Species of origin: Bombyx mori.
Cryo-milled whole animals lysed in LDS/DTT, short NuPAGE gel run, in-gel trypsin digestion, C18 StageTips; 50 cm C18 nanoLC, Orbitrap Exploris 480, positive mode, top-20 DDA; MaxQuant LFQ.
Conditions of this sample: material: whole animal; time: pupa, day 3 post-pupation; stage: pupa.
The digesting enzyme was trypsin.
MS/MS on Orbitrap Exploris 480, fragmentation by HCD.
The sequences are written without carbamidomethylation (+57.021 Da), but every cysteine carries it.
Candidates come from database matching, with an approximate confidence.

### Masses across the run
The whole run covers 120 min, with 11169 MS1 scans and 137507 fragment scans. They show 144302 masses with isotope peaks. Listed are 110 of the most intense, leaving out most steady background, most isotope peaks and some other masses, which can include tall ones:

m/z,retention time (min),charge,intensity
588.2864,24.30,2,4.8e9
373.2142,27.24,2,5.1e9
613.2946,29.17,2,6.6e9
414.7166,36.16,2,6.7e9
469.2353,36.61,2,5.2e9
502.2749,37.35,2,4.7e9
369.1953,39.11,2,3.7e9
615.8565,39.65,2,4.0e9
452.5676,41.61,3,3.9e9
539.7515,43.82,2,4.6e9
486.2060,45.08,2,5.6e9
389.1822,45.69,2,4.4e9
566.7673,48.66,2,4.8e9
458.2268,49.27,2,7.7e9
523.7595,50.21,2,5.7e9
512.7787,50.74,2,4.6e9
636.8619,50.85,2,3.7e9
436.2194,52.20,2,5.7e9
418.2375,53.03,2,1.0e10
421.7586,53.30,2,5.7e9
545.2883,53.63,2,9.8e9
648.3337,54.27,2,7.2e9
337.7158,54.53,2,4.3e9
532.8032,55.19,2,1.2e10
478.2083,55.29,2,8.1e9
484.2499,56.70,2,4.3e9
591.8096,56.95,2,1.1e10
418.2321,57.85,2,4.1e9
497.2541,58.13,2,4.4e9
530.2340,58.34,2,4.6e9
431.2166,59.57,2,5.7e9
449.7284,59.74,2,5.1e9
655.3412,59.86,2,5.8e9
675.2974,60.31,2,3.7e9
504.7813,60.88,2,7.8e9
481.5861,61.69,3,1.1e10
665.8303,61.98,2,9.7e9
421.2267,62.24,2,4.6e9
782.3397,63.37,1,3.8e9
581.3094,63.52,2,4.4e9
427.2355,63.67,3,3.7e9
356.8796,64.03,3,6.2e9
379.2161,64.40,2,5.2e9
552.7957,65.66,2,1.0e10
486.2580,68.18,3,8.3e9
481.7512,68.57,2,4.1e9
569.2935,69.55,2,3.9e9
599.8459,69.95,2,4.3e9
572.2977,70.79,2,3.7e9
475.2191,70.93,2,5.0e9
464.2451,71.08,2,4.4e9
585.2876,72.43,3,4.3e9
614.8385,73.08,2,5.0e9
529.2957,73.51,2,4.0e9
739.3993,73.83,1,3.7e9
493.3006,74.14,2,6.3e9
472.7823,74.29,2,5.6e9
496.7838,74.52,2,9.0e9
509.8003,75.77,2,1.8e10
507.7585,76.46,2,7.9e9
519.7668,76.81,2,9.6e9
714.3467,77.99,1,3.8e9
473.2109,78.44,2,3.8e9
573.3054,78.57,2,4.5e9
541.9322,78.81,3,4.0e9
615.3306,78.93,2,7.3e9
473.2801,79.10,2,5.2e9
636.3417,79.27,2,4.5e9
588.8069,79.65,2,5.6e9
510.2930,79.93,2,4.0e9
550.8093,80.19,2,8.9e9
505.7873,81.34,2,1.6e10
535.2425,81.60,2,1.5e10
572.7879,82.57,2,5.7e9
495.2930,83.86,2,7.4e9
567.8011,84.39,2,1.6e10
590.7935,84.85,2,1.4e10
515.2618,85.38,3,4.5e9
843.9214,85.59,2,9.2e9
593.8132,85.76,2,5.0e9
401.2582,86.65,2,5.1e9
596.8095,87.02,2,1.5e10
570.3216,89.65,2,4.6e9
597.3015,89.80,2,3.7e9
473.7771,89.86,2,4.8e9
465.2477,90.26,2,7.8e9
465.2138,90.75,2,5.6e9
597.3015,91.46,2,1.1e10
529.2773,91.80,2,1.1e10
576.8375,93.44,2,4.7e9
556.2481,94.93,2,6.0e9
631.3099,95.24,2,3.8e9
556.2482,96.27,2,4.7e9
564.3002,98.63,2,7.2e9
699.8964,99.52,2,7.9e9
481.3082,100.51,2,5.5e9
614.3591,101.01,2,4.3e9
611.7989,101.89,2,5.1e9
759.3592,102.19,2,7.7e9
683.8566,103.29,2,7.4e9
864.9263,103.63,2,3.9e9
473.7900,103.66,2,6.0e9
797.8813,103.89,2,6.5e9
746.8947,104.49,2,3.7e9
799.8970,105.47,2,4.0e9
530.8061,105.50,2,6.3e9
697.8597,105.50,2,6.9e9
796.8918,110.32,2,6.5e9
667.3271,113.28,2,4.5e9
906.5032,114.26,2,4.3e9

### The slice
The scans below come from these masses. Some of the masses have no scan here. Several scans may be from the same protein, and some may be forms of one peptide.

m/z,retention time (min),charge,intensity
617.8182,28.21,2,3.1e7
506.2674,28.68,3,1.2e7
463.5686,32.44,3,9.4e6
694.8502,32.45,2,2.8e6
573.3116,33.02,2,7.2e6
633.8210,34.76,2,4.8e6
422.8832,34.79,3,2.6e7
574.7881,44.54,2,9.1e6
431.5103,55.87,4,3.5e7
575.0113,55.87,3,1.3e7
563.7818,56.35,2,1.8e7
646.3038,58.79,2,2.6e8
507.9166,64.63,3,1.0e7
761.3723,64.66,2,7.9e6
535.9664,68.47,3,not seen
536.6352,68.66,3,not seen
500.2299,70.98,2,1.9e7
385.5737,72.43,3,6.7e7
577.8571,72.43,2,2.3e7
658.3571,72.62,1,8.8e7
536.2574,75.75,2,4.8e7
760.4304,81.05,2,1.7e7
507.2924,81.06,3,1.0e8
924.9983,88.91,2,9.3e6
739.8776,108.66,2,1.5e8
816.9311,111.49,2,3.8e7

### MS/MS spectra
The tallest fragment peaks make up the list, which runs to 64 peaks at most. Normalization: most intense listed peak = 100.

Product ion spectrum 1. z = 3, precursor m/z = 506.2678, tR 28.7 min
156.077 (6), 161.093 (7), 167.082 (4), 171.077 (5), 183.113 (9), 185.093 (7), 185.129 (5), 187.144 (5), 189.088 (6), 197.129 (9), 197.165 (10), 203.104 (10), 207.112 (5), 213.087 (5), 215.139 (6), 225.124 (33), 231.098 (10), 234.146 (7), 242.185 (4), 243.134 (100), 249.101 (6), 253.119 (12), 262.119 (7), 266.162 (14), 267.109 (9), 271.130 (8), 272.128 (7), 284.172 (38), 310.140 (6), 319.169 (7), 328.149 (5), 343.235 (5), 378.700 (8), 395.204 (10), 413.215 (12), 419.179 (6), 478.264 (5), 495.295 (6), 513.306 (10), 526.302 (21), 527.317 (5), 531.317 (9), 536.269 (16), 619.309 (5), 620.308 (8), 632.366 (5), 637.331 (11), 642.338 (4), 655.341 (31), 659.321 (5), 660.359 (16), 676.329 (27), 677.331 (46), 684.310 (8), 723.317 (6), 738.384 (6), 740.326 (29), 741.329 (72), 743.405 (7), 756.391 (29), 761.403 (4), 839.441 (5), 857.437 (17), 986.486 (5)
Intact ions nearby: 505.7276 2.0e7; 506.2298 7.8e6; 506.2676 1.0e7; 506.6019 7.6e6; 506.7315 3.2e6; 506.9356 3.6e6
Assigned peaks: 284.17 = y2 +HK | 413.22 = y3 +E | 207.11 = y3^2 | 526.30 = y4 +I | 655.34 = y5 +E | 756.39 = y6 +T | 378.70 = y6^2 | 857.44 = y7 +T | 986.49 = y8 +E | 242.19 = b2 +KI | 343.24 = b3 +T | 531.32 = b5 +ST | 266.16 = b5^2 | 660.36 = b6 +E | 761.40 = b7 +T | 395.20 = y3-H2O | 637.33 = y5-H2O | 319.17 = y5-H2O^2 | 738.38 = y6-H2O | 513.31 = b5-H2O | 743.41 = b7-H2O | 677.33 = b12-NH3^2 | 632.37 = a6 | 419.18 = internal TSTE
Suggested sequence: KITSTETTEIEHK 0.99
From: KETTIN (Bmkettin, Q8T103)

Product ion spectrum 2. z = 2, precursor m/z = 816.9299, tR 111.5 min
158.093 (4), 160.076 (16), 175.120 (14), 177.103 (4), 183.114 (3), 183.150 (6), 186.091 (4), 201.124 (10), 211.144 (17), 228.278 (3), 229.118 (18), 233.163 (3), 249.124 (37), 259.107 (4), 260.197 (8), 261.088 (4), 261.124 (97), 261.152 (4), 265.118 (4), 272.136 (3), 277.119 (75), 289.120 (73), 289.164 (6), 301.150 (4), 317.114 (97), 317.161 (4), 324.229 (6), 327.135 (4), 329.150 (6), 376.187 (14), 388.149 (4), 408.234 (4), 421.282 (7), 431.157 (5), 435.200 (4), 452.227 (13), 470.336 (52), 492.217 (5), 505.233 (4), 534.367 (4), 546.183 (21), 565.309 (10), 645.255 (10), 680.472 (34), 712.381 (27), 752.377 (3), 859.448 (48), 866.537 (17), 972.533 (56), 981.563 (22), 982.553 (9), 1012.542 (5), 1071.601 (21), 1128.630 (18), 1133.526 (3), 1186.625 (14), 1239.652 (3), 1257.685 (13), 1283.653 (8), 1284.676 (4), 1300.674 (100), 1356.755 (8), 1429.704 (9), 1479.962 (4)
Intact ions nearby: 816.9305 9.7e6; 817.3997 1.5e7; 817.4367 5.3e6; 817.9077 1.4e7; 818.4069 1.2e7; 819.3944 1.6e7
Assigned peaks: 260.20 = y2 +IK | 470.34 = y4 +PL | 680.47 = y6 +PL | 866.54 = y8 +GE | 981.56 = y9 +D | 1128.63 = y10 +F | 1257.69 = y11 +E | 1356.76 = y12 +V | 277.12 = b2 +FE | 376.19 = b3 +V | 505.23 = b4 +E | 1239.65 = y11-H2O | 259.11 = b2-H2O | 249.12 = a2 | 324.23 = internal LPL | 421.28 = internal PLPL | 534.37 = internal PLPLI
Suggested sequence: FEVEFDGEPLPLIK 0.99
From: KETTIN (Bmkettin, Q8T103)

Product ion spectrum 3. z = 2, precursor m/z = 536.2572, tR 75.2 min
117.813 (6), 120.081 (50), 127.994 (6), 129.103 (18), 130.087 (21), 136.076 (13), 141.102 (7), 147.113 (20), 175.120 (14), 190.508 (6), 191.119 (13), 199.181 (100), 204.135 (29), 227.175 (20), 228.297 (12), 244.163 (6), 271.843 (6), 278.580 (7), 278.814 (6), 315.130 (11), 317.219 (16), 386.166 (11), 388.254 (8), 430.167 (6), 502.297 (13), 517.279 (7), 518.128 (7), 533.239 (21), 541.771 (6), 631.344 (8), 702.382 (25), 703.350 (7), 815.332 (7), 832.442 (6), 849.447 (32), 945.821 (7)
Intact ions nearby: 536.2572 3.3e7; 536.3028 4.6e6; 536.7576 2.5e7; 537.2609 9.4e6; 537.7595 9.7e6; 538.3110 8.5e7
Assigned peaks: none made
Suggested sequence: unidentified

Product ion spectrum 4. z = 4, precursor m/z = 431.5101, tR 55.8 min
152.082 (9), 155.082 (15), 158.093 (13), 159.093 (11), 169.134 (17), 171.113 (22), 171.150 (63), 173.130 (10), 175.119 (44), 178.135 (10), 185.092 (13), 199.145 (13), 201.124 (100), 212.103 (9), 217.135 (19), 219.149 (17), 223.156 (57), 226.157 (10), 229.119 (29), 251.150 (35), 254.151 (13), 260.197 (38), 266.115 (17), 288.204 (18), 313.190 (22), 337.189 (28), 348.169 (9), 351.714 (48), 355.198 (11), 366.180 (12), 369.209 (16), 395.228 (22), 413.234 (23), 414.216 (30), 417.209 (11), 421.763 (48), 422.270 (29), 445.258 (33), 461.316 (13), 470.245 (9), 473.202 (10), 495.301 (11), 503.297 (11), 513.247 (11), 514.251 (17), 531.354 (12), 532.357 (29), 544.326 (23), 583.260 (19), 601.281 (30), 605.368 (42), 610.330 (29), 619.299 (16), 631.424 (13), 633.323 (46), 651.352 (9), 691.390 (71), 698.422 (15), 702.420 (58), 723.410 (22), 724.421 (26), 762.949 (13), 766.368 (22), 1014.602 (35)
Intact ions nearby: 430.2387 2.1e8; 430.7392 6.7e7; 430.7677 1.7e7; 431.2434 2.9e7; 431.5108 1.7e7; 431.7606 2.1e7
Assigned peaks: 395.23 = y3 +FTK | 605.37 = y5 +PI | 702.42 = y6 +P | 351.71 = y6^2 | 1014.60 = y9 +PSK | 698.42 = y13^2 | 762.95 = y14^2 +E | 199.15 = b2 +VV | 171.15 = a2
Suggested sequence: VVEGPVKPSKPPIFTK 0.90
From: KETTIN (Bmkettin, Q8T103)

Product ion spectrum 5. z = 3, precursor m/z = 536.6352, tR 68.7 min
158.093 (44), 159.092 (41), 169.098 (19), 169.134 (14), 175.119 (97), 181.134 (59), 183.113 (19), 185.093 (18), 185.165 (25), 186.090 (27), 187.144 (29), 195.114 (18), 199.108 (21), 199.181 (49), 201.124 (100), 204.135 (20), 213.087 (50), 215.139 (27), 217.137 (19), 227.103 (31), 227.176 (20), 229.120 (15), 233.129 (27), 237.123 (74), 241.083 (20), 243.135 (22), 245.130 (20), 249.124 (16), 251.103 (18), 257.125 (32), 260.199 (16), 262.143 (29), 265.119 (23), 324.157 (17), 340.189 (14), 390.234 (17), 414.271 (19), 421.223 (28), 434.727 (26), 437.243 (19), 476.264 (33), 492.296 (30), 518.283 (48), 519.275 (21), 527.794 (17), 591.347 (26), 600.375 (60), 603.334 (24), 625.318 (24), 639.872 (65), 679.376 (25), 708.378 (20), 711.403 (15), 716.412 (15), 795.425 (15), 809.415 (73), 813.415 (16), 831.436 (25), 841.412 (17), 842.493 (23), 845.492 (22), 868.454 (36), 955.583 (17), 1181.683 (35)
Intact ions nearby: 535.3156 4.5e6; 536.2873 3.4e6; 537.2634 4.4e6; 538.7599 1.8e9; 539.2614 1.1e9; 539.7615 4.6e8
Assigned peaks: 262.14 = y2 +DK | 390.23 = y3 +K | 600.38 = y5 +PL | 842.49 = y7 +IE | 955.58 = y8 +I | 1181.68 = y10 +PE | 591.35 = y10^2 | 639.87 = y11^2 +P | 257.13 = b3 +AAN | 711.40 = y6-H2O
Suggested sequence: AANAPPEIIEPLKDK via the M+2 peak 0.99
From: KETTIN (Bmkettin, Q8T103)

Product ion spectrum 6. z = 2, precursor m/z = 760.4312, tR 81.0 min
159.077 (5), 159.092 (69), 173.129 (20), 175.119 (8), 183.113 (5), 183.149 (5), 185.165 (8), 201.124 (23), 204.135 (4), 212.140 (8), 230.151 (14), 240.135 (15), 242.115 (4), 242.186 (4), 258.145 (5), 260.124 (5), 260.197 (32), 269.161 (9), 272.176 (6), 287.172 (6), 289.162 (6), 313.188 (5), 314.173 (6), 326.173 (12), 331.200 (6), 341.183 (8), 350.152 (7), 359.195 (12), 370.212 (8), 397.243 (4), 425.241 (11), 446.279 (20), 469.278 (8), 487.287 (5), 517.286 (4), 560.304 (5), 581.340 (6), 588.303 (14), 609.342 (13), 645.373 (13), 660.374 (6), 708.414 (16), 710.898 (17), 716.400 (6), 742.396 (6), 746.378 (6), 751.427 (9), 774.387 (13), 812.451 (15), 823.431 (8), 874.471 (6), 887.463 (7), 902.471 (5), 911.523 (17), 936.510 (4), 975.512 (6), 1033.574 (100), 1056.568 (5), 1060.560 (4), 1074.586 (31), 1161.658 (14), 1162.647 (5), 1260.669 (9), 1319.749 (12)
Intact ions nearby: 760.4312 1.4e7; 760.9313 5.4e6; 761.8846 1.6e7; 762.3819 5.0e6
Assigned peaks: 260.20 = y2 +LK | 446.28 = y3 +W | 609.34 = y4 +Y | 708.41 = y5 +V | 823.43 = y6 +D | 936.51 = y7 +I | 1033.57 = y8 +P | 517.29 = y8^2 | 1161.66 = y9 +K | 581.34 = y9^2 | 1319.75 = y11 +GT | 660.37 = y11^2 | 710.90 = y12^2 +T | 201.12 = b2 +VT | 258.15 = b3 +G | 359.20 = b4 +T | 487.29 = b5 +K | 812.45 = b8 +PID | 911.52 = b9 +V | 1074.59 = b10 +Y | 1260.67 = b11 +W | 242.19 = y2-H2O | 183.11 = b2-H2O | 240.14 = b3-H2O | 341.18 = b4-H2O | 469.28 = b5-H2O | 1056.57 = b10-H2O | 173.13 = a2 | 230.15 = a3 | 331.20 = a4 | 751.43 = prec-H2O^2 | 159.08 = internal TG | 242.12 = internal TGT-H2O | 260.12 = internal TGT | 269.16 = internal GTK-H2O | 287.17 = internal GTK | 326.17 = internal PID | 350.15 = internal YW | 425.24 = internal PIDV | 588.30 = internal PIDVY | 774.39 = internal PIDVYW | 159.09 = imm W
Suggested sequence: VTGTKPIDVYWLK 0.99
From: KETTIN (Bmkettin, Q8T103)

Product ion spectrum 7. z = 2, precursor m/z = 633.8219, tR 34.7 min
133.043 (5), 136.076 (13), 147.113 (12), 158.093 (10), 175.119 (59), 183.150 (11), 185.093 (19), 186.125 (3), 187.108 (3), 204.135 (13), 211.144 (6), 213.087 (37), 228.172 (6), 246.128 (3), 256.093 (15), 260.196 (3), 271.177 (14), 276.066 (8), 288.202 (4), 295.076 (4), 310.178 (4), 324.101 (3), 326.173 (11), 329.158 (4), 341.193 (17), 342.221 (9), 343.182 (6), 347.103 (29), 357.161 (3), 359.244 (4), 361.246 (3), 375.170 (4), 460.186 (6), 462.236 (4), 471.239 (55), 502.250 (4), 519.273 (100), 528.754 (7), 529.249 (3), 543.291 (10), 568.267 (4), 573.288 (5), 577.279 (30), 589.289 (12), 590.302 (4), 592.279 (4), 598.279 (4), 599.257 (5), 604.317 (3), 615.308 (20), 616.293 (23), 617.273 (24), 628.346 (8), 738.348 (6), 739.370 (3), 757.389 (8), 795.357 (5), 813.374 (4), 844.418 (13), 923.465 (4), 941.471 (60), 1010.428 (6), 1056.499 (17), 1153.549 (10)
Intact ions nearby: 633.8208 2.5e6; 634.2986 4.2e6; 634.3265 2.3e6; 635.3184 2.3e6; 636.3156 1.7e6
Assigned peaks: 147.11 = y1 +K | 204.14 = y2 +G | 341.19 = y3 +H | 628.35 = y6 +STV | 757.39 = y7 +E | 844.42 = y8 +S | 941.47 = y9 +P | 471.24 = y9^2 | 1056.50 = y10 +D | 528.75 = y10^2 | 1153.55 = y11 +P | 577.28 = y11^2 | 211.14 = b2 +IP | 326.17 = b3 +D | 186.13 = y2-H2O | 187.11 = y2-NH3 | 739.37 = y7-H2O | 923.47 = y9-H2O | 462.24 = y9-H2O^2 | 183.15 = a2
Suggested sequence: IPDPSESTVHGK 0.99
From: KETTIN (Bmkettin, Q8T103)

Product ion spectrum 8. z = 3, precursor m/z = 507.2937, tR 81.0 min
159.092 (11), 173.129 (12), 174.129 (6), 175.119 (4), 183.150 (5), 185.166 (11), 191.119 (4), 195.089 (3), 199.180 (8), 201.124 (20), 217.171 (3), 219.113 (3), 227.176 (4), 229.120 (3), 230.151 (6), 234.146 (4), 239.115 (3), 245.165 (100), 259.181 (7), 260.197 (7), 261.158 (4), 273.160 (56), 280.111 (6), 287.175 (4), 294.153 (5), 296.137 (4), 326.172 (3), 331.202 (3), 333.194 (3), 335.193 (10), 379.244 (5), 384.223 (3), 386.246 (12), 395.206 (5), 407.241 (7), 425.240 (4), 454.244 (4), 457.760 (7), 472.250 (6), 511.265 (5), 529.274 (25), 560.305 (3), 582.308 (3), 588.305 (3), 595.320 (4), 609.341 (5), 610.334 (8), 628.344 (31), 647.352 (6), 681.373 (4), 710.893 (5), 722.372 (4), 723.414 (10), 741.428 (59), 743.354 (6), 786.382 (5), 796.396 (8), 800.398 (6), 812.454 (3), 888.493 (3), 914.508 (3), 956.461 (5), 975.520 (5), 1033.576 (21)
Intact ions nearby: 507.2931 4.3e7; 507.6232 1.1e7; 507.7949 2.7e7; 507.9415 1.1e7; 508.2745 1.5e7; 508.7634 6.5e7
Same neutral mass as scan 6, at another charge and at about the same time. Recurring here: that scan's b2, b8, y2, y4, y8 and y12^2.
Assigned peaks: 260.20 = y2 +LK | 609.34 = y4 +YW | 1033.58 = y8 | 710.89 = y12^2 | 201.12 = b2 +VT | 812.45 = b8 | 173.13 = a2 | 230.15 = a3 | 159.09 = imm W
Suggested sequence: VTGTKPIDVYWLK 0.90
From: KETTIN (Bmkettin, Q8T103)

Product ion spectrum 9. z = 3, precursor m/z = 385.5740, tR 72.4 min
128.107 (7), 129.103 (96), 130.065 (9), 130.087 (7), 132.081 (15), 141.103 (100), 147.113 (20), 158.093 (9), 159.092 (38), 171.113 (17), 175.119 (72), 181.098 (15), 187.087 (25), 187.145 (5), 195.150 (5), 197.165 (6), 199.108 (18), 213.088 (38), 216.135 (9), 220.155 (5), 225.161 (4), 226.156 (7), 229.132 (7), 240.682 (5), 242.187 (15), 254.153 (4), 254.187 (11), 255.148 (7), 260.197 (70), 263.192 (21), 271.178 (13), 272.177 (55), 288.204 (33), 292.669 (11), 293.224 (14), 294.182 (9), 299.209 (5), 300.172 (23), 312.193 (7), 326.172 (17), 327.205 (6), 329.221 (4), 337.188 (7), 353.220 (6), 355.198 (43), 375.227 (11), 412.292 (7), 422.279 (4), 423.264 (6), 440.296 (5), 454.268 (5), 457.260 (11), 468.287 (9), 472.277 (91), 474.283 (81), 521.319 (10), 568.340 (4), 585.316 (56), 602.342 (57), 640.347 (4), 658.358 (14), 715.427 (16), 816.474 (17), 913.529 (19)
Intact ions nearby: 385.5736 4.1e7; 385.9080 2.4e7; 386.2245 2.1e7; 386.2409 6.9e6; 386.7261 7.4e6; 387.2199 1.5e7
Assigned peaks: 175.12 = y1 +R | 288.20 = y2 +L | 474.28 = y3 +W | 602.34 = y4 +Q | 715.43 = y5 +I | 816.47 = y6 +T | 913.53 = y7 +P | 521.32 = y8^2 +K | 242.19 = b2 +IK | 158.09 = y1-NH3 | 271.18 = y2-NH3 | 229.13 = y3-NH3^2 | 585.32 = y4-NH3 | 225.16 = b2-NH3 | 422.28 = b4-H2O | 423.26 = b4-NH3 | 294.18 = internal PTI-H2O | 312.19 = internal PTI | 327.21 = internal KPT | 159.09 = imm W
Suggested sequence: IKPTIQWLR 0.99
From: KETTIN (Bmkettin, Q8T103)

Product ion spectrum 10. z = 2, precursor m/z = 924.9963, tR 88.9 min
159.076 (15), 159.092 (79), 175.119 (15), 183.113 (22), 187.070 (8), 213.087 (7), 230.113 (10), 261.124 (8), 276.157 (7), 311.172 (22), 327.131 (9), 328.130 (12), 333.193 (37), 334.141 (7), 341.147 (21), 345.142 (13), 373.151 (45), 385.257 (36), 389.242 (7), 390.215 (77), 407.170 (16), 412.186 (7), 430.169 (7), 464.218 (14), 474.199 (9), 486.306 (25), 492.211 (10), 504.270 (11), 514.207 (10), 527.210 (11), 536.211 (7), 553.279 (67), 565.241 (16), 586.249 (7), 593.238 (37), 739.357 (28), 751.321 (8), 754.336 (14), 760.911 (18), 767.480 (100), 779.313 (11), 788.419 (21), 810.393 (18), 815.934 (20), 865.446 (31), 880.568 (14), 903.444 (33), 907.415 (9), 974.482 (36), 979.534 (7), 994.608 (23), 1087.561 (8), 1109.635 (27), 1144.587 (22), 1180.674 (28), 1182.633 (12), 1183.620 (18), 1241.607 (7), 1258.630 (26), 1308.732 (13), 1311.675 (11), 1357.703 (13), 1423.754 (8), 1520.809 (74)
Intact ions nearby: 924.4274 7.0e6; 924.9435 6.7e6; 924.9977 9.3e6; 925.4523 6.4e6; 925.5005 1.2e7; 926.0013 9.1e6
Assigned peaks: 175.12 = y1 +R | 385.26 = y3 +PL | 486.31 = y4 +T | 767.48 = y7 +PAL | 880.57 = y8 +L | 994.61 = y9 +N | 1109.64 = y10 +D | 1180.67 = y11 +A | 1308.73 = y12 +Q | 1423.75 = y13 +D | 1520.81 = y14 +P | 760.91 = y14^2 | 815.93 = y15-H2O^2 | 183.11 = b2-H2O | 311.17 = b3-H2O | 341.15 = internal QPD | 412.19 = internal PDQA | 527.21 = internal PDQAD
Suggested sequence: VTQPDQADNLPALTPLR 0.99
From: KETTIN (Bmkettin, Q8T103)

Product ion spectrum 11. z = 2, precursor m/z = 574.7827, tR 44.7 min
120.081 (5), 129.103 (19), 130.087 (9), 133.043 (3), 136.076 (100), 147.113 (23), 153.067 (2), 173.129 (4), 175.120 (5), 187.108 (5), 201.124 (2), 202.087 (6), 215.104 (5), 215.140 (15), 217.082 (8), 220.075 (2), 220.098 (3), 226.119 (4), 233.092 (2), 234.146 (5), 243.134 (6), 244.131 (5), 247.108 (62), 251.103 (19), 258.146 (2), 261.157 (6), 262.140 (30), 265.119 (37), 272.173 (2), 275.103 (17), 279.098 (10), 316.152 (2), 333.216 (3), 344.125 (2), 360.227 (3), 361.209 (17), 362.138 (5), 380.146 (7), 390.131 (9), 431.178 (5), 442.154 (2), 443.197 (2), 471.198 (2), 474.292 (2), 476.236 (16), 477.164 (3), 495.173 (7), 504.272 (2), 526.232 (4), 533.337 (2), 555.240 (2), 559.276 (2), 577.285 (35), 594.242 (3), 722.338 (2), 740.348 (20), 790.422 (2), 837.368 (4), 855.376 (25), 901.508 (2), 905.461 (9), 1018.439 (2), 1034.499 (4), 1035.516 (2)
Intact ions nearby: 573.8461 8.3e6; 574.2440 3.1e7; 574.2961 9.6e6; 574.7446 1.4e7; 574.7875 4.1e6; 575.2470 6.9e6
Assigned peaks: 147.11 = y1 +K | 504.27 = y4 +VEE | 901.51 = y8 | 129.10 = y1-H2O | 130.09 = y1-NH3 | 258.15 = y2-H2O | 133.04 = a1 | 220.08 = a2
Suggested sequence: CSANLVVEEK 0.55
From: KETTIN (Bmkettin, Q8T103), if the peptide is right

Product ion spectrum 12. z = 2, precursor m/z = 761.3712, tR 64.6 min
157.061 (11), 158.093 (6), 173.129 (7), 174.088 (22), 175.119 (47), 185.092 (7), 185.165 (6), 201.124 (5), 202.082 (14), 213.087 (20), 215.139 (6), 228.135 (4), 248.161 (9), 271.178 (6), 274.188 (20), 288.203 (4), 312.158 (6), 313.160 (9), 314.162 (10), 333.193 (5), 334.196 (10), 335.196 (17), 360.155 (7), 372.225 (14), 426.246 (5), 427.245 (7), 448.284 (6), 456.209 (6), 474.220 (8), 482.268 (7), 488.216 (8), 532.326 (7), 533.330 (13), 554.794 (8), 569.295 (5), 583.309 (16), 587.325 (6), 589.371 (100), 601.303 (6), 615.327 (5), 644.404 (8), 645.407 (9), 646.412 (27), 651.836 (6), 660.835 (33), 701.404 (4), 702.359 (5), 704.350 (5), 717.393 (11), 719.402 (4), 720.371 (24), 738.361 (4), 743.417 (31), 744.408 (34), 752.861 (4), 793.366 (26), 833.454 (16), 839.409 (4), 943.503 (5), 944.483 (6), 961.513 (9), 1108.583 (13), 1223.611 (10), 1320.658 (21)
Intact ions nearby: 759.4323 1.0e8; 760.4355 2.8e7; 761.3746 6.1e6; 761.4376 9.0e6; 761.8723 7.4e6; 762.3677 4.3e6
Assigned peaks: 248.16 = y2 +TK | 335.20 = y3 +S | 482.27 = y4 +F | 583.31 = y5 +T | 720.37 = y6 +H | 833.45 = y7 +I | 961.51 = y8 +Q | 1108.58 = y9 +F | 554.79 = y9^2 | 1223.61 = y10 +D | 1320.66 = y11 +P | 660.84 = y11^2 | 704.35 = y12^2 +S | 202.08 = b2 +NS | 702.36 = y6-H2O | 943.50 = y8-H2O | 944.48 = y8-NH3 | 651.84 = y11-H2O^2 | 174.09 = a2 | 752.86 = prec-NH3^2 | 360.16 = internal PDF | 488.22 = internal PDFQ | 601.30 = internal PDFQI | 738.36 = internal PDFQIH
Suggested sequence: NSPDFQIHTFSTK 0.99
From: KETTIN (Bmkettin, Q8T103)

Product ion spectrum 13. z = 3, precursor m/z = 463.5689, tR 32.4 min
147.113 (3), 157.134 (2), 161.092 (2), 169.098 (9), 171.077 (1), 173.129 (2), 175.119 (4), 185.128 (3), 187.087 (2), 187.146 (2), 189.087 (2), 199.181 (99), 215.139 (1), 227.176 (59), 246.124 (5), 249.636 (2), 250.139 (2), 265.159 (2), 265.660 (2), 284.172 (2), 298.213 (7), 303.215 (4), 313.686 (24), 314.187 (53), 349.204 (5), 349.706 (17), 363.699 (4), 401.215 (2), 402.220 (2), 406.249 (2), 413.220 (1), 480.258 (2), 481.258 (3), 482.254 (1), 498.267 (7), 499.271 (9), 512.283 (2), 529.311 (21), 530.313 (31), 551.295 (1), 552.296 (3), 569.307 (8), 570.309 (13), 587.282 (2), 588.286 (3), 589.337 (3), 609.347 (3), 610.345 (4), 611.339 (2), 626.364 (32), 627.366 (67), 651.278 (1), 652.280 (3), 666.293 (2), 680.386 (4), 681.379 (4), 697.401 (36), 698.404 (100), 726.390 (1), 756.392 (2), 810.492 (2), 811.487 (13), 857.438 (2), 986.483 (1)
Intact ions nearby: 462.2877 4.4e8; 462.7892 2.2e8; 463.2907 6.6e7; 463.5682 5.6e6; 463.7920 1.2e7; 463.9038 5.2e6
Compared with scan 1, the neutral mass is about 128.10 Da lighter. Shared peaks include scan 1's y2, y3, y6, y7 and y8. Shifted by that mass: that scan's b3 to 215.14 (b2 here).
Assigned peaks: 147.11 = y1 +K | 284.17 = y2 +H | 413.22 = y3 +E | 756.39 = y6 +TEI | 857.44 = y7 +T | 986.48 = y8 +E | 215.14 = b2 +IT | 187.15 = a2
Suggested sequence: ITSTETTEIEHK 0.90
From: KETTIN (Bmkettin, Q8T103)

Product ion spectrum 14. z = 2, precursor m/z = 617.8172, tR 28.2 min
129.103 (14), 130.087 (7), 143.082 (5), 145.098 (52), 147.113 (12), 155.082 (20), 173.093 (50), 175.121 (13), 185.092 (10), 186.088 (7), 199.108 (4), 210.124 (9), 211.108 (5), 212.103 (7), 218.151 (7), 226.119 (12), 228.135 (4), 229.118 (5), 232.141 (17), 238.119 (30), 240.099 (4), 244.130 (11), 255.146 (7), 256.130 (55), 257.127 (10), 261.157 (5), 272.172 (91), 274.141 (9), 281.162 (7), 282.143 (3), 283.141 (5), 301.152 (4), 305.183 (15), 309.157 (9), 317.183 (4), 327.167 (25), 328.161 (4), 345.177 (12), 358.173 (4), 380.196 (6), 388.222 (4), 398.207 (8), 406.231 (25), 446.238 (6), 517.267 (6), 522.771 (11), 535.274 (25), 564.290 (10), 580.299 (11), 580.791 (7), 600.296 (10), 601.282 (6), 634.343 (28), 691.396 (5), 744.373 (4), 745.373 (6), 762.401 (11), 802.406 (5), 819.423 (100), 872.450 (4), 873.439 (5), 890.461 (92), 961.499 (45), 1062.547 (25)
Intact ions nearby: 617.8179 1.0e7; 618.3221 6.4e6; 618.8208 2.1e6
Assigned peaks: 147.11 = y1 +K | 218.15 = y2 +A | 305.18 = y3 +S | 406.23 = y4 +T | 535.27 = y5 +E | 634.34 = y6 +V | 762.40 = y7 +Q | 819.42 = y8 +G | 890.46 = y9 +A | 961.50 = y10 +A | 1062.55 = y11 +T | 173.09 = b2 +AT | 274.14 = b3 +T | 345.18 = b4 +A | 129.10 = y1-H2O | 130.09 = y1-NH3 | 388.22 = y4-H2O | 517.27 = y5-H2O | 745.37 = y7-NH3 | 872.45 = y9-H2O | 873.44 = y9-NH3 | 522.77 = y11-H2O^2 | 155.08 = b2-H2O | 256.13 = b3-H2O | 327.17 = b4-H2O | 398.21 = b5-H2O | 145.10 = a2 | 317.18 = a4 | 143.08 = internal AA | 186.09 = internal GQ | 211.11 = internal VE-H2O | 226.12 = internal TAA-H2O | 228.14 = internal QV | 229.12 = internal VE | 244.13 = internal TAA | 257.13 = internal AGQ | 301.15 = internal TAAG | 328.16 = internal AAGQ
Suggested sequence: ATTAAGQVETSAK 0.99
From: KETTIN (Bmkettin, Q8T103)

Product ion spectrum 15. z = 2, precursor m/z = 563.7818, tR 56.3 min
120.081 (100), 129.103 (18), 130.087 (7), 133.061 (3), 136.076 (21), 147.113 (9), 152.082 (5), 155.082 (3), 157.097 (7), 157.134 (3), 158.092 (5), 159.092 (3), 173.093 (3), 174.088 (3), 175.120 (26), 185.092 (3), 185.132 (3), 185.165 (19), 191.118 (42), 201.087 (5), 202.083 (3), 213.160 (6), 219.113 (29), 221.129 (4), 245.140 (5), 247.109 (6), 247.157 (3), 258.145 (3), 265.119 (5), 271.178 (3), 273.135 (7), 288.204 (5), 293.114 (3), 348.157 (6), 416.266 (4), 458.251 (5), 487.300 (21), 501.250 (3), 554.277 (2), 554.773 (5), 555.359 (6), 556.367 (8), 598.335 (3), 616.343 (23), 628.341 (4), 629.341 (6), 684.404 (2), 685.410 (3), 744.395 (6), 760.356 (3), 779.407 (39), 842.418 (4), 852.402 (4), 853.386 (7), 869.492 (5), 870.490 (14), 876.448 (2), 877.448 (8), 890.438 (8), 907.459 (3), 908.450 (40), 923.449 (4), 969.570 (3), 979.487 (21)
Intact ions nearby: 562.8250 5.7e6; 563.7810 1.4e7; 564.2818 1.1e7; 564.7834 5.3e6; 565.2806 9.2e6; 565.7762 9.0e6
Assigned peaks: 175.12 = y1 +R | 288.20 = y2 +L | 416.27 = y3 +Q | 487.30 = y4 +A | 616.34 = y5 +E | 779.41 = y6 +Y | 908.45 = y7 +E | 979.49 = y8 +A | 219.11 = b2 +FA | 348.16 = b3 +E | 158.09 = y1-NH3 | 271.18 = y2-NH3 | 598.34 = y5-H2O | 890.44 = y7-H2O | 191.12 = a2 | 554.77 = prec-H2O^2 | 173.09 = internal AE-CO | 201.09 = internal AE | 265.12 = internal EY-CO | 293.11 = internal EY | 120.08 = imm F | 136.08 = imm Y
Suggested sequence: FAEYEAQLR 0.99
From: TAR DNA-binding protein 43 (RBP2, Q1HDZ2)

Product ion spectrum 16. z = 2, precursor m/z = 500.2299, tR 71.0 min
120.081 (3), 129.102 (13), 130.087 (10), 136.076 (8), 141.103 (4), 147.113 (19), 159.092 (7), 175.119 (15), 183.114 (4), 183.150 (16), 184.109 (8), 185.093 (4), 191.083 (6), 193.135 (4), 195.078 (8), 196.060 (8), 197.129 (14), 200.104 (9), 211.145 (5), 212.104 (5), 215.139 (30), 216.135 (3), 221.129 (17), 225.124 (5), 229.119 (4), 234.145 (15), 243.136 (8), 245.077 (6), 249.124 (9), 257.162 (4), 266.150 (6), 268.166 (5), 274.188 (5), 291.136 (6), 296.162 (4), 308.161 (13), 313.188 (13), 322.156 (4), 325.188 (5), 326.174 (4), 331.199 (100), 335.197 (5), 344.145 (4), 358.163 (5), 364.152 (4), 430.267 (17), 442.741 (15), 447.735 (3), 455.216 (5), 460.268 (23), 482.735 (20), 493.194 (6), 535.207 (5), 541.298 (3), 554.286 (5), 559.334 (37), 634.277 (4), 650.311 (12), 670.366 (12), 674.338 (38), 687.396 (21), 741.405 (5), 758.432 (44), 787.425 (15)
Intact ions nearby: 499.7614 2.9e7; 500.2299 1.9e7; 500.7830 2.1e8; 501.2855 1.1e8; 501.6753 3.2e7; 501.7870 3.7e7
Assigned peaks: 175.12 = y1 +R | 650.31 = y5 | 322.16 = a2 | 120.08 = imm F | 136.08 = imm Y | 159.09 = imm W
Suggested sequence: YWCAFPR 0.75
From: TAR DNA-binding protein 43 (RBP2, Q1HDZ2), if the peptide is right
Another precursor seems to contribute: ELAQVWVR (2+), giving 243.14 = b2 | 274.19 = y2 | 460.27 = y3 | 541.30 = b5 | 559.33 = y4 | 687.40 = y5 | 758.43 = y6

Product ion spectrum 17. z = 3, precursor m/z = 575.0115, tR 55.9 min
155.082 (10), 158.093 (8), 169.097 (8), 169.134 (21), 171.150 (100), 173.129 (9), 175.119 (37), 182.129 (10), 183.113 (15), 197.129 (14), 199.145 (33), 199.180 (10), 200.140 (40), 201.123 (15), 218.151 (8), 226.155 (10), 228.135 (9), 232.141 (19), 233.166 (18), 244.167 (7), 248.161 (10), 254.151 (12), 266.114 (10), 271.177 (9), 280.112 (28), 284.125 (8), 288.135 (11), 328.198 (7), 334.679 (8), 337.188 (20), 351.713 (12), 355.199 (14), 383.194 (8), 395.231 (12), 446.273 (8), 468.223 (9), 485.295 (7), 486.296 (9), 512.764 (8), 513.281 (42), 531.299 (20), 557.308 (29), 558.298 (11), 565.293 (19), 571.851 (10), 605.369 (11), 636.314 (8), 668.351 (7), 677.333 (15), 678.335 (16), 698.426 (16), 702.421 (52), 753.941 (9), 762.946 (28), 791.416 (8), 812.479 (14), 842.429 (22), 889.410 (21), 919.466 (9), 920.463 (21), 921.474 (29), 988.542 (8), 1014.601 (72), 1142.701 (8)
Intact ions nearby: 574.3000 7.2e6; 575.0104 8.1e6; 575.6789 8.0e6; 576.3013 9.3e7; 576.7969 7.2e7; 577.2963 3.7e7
Same neutral mass as scan 4, at another charge and at about the same time. Recurring here: that scan's b2, y3, y5, y6, y6^2, y9, y13^2 and y14^2.
Assigned peaks: 248.16 = y2 +TK | 395.23 = y3 +F | 605.37 = y5 +PI | 702.42 = y6 +P | 351.71 = y6^2 | 1014.60 = y9 +PSK | 1142.70 = y10 +K | 571.85 = y10^2 | 698.43 = y13^2 +GPV | 762.95 = y14^2 +E | 812.48 = y15^2 +V | 199.15 = b2 +VV | 753.94 = y14-H2O^2 | 171.15 = a2 | 254.15 = internal GPV | 266.11 = internal EGP-H2O | 284.13 = internal EGP | 383.19 = internal VEGP
Suggested sequence: VVEGPVKPSKPPIFTK 0.99
From: KETTIN (Bmkettin, Q8T103)

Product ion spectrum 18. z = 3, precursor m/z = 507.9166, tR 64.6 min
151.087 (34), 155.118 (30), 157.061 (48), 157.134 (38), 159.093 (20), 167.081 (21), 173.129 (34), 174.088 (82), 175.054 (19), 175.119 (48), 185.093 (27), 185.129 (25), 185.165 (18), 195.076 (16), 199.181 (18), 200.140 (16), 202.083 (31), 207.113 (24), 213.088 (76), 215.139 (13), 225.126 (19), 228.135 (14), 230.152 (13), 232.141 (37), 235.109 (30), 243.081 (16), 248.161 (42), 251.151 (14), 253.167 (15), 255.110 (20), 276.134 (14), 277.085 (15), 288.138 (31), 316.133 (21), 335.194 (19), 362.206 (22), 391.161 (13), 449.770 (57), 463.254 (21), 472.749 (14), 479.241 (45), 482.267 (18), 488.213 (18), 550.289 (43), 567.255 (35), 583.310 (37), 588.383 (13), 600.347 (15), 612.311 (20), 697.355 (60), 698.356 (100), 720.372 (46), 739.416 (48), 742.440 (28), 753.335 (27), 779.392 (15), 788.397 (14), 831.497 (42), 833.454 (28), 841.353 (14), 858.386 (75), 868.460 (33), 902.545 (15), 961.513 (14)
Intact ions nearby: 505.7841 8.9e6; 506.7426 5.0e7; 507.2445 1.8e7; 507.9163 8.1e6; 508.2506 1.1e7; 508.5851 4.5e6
The same neutral mass as scan 12, at another charge and at about the same time. Shared peaks include scan 12's b2, y2, y3, y4, y5, y6, y7 and y8.
Assigned peaks: 248.16 = y2 +TK | 335.19 = y3 +S | 482.27 = y4 +F | 583.31 = y5 +T | 720.37 = y6 +H | 833.45 = y7 +I | 961.51 = y8 +Q | 612.31 = y10^2 +DF | 202.08 = b2 +NS | 230.15 = y2-H2O | 159.09 = y3-H2O^2 | 472.75 = y8-NH3^2 | 174.09 = a2 | 391.16 = internal DFQ | 488.21 = internal PDFQ
Suggested sequence: NSPDFQIHTFSTK 0.99
From: KETTIN (Bmkettin, Q8T103)

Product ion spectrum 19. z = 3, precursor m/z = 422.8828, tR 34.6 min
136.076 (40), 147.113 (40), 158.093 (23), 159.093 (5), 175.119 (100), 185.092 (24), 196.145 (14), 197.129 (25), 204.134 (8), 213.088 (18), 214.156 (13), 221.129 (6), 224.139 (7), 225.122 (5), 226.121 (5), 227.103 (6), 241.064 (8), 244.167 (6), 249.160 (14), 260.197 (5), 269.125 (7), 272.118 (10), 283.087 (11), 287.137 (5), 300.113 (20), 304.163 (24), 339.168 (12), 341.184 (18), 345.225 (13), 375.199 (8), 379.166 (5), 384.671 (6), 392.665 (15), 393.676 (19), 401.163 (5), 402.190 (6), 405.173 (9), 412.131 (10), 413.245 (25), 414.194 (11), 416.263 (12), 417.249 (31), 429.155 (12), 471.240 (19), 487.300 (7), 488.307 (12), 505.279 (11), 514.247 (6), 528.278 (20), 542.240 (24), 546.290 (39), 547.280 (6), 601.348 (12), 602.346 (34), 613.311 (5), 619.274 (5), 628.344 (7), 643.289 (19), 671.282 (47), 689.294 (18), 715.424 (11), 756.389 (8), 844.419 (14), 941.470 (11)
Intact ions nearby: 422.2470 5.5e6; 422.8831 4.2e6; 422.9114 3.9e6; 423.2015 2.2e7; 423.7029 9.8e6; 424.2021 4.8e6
The same neutral mass as scan 7, in a different charge state and at about the same time. Shared peaks include scan 7's y1, y2, y6, y8, y9 and y9^2.
Assigned peaks: 147.11 = y1 +K | 204.13 = y2 +G | 628.34 = y6 | 844.42 = y8 +SE | 941.47 = y9 +P | 471.24 = y9^2 | 414.19 = y8-NH3^2
Suggested sequence: IPDPSESTVHGK 0.80; else KNTEFTELER 0.15
The evidence is split between these peptides.
From: KETTIN (Bmkettin, Q8T103), if the peptide is right

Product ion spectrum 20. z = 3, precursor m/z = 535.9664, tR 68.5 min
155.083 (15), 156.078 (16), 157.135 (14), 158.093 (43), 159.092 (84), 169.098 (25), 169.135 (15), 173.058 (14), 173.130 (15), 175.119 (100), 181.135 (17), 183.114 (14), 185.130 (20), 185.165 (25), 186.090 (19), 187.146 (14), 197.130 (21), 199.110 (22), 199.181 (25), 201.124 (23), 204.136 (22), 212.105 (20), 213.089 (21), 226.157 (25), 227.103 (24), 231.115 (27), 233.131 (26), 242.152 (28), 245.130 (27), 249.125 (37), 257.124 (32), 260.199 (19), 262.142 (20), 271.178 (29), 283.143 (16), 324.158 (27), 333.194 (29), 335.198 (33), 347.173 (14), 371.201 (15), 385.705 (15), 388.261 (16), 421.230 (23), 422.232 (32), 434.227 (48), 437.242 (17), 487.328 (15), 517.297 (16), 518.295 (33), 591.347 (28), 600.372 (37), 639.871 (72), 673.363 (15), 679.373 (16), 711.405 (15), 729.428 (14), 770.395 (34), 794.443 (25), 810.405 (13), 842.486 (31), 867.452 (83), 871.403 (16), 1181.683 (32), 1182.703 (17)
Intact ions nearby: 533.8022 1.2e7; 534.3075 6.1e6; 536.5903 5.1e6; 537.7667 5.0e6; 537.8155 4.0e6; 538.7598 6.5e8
Assigned peaks: 262.14 = y2 +DK | 600.37 = y5 +PLK | 729.43 = y6 +E | 842.49 = y7 +I | 1181.68 = y10 +PEI | 591.35 = y10^2 | 639.87 = y11^2 +P | 257.12 = b3 +AAN | 711.41 = y6-H2O
Suggested sequence: AANAPPEIIEPLKDK 0.99
From: KETTIN (Bmkettin, Q8T103)

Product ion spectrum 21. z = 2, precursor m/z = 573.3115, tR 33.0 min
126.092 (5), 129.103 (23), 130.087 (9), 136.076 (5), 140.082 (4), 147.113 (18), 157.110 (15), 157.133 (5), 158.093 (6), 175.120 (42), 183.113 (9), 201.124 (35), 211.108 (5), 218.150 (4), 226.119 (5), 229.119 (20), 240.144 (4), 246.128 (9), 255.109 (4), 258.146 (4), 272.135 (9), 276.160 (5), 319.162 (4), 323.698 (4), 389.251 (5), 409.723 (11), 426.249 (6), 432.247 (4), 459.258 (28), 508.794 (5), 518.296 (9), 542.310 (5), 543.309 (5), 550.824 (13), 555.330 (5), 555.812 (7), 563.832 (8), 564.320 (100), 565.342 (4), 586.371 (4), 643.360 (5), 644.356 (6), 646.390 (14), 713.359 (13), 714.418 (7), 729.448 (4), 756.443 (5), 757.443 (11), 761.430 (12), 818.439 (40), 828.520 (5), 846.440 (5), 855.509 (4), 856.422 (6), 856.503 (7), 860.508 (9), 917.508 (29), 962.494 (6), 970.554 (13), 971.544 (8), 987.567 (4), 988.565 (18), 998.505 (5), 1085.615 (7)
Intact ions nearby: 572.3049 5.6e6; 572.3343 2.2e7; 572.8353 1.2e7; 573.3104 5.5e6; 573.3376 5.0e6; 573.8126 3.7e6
Assigned peaks: 175.12 = y1 +R | 389.25 = y3 +IT | 518.30 = y4 +E | 646.39 = y5 +K | 323.70 = y5^2 | 818.44 = y7 +GD | 409.72 = y7^2 | 917.51 = y8 +V | 459.26 = y8^2 | 508.79 = y9^2 +V | 229.12 = b2 +EV | 157.11 = y1-H2O | 158.09 = y1-NH3 | 211.11 = b2-H2O | 201.12 = a2
Suggested sequence: EVVGDKEITR 0.99
From: KETTIN (Bmkettin, Q8T103)
Another precursor seems to contribute: RQVGTTLVNR (2+), giving 542.31 = b5 | 756.44 = b7 | 855.51 = b8 | 987.57 = y9

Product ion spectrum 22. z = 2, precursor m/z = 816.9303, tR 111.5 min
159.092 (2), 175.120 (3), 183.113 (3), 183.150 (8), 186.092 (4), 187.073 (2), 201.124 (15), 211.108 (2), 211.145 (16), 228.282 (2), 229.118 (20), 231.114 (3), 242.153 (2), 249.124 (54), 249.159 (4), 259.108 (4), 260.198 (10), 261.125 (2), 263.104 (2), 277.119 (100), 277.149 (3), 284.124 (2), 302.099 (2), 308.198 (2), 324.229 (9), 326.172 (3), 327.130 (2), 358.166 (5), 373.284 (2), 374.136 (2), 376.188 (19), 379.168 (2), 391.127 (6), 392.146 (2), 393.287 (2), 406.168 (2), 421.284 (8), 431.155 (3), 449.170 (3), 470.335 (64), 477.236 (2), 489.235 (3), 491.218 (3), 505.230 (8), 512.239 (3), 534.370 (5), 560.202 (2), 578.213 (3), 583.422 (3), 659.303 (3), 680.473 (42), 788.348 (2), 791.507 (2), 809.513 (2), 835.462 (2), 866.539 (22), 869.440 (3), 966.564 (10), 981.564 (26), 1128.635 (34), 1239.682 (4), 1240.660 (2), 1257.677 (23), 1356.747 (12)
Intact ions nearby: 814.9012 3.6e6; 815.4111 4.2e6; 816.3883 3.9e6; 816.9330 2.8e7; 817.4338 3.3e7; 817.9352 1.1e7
Same precursor as scan 2 and at about the same time. Shared peaks include that scan's y2, y4, y6, y8, y9, y10, y11 and y12.
Assigned peaks: 260.20 = y2 +IK | 373.28 = y3 +L | 470.34 = y4 +P | 583.42 = y5 +L | 680.47 = y6 +P | 809.51 = y7 +E | 866.54 = y8 +G | 981.56 = y9 +D | 1128.64 = y10 +F | 1257.68 = y11 +E | 1356.75 = y12 +V | 277.12 = b2 +FE | 376.19 = b3 +V | 505.23 = b4 +E | 791.51 = y7-H2O | 1240.66 = y11-NH3 | 259.11 = b2-H2O | 249.12 = a2 | 477.24 = a4 | 183.15 = internal PL-CO | 187.07 = internal GE | 201.12 = internal EV-CO | 211.11 = internal EV-H2O | 211.15 = internal PL | 229.12 = internal EV | 263.10 = internal FD | 284.12 = internal GEP | 302.10 = internal DGE | 308.20 = internal PLP | 324.23 = internal LPL | 374.14 = internal EFD-H2O | 392.15 = internal EFD | 421.28 = internal PLPL | 449.17 = internal EFDG | 491.22 = internal VEFD | 534.37 = internal PLPLI
Suggested sequence: FEVEFDGEPLPLIK 0.99
From: KETTIN (Bmkettin, Q8T103)

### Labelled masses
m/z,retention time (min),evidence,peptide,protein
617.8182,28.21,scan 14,ATTAAGQVETSAK,Bmkettin
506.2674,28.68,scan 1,KITSTETTEIEHK,Bmkettin
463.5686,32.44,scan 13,ITSTETTEIEHK,Bmkettin
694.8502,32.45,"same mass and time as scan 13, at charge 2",ITSTETTEIEHK,Bmkettin
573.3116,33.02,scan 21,EVVGDKEITR,Bmkettin
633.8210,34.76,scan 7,IPDPSESTVHGK,Bmkettin
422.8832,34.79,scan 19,IPDPSESTVHGK (uncertain),"Bmkettin, if the peptide is right"
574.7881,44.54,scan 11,CSANLVVEEK (uncertain),"Bmkettin, if the peptide is right"
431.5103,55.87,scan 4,VVEGPVKPSKPPIFTK,Bmkettin
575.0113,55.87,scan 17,VVEGPVKPSKPPIFTK,Bmkettin
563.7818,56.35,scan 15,FAEYEAQLR,RBP2
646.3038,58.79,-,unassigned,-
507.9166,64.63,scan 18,NSPDFQIHTFSTK,Bmkettin
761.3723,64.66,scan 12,NSPDFQIHTFSTK,Bmkettin
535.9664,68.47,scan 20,AANAPPEIIEPLKDK,Bmkettin
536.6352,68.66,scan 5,AANAPPEIIEPLKDK via the M+2 peak,Bmkettin
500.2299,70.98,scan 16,YWCAFPR (uncertain),"RBP2, if the peptide is right"
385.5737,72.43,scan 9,IKPTIQWLR,Bmkettin
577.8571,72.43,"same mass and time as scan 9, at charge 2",IKPTIQWLR,Bmkettin
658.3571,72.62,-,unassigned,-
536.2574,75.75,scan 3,unassigned,-
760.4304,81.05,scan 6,VTGTKPIDVYWLK,Bmkettin
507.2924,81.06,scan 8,VTGTKPIDVYWLK,Bmkettin
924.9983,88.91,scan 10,VTQPDQADNLPALTPLR,Bmkettin
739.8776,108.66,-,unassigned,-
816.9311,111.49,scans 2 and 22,FEVEFDGEPLPLIK,Bmkettin

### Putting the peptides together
- Scans 1, 2, 4, 5, 6, 7, 8, 9, 10, 12, 13, 14, 17, 18, 20, 21 and 22: 12 peptides of KETTIN (Bmkettin, Q8T103). These scans cover residues 4349-4360, 4373-4395, 4402-4417, 4432-4445, 4455-4467, 4539-4551, 4620-4634, 4714-4730, 4750-4758 and 4797-4809 of its 4816 residues. Scans 11 and 19 may belong here too.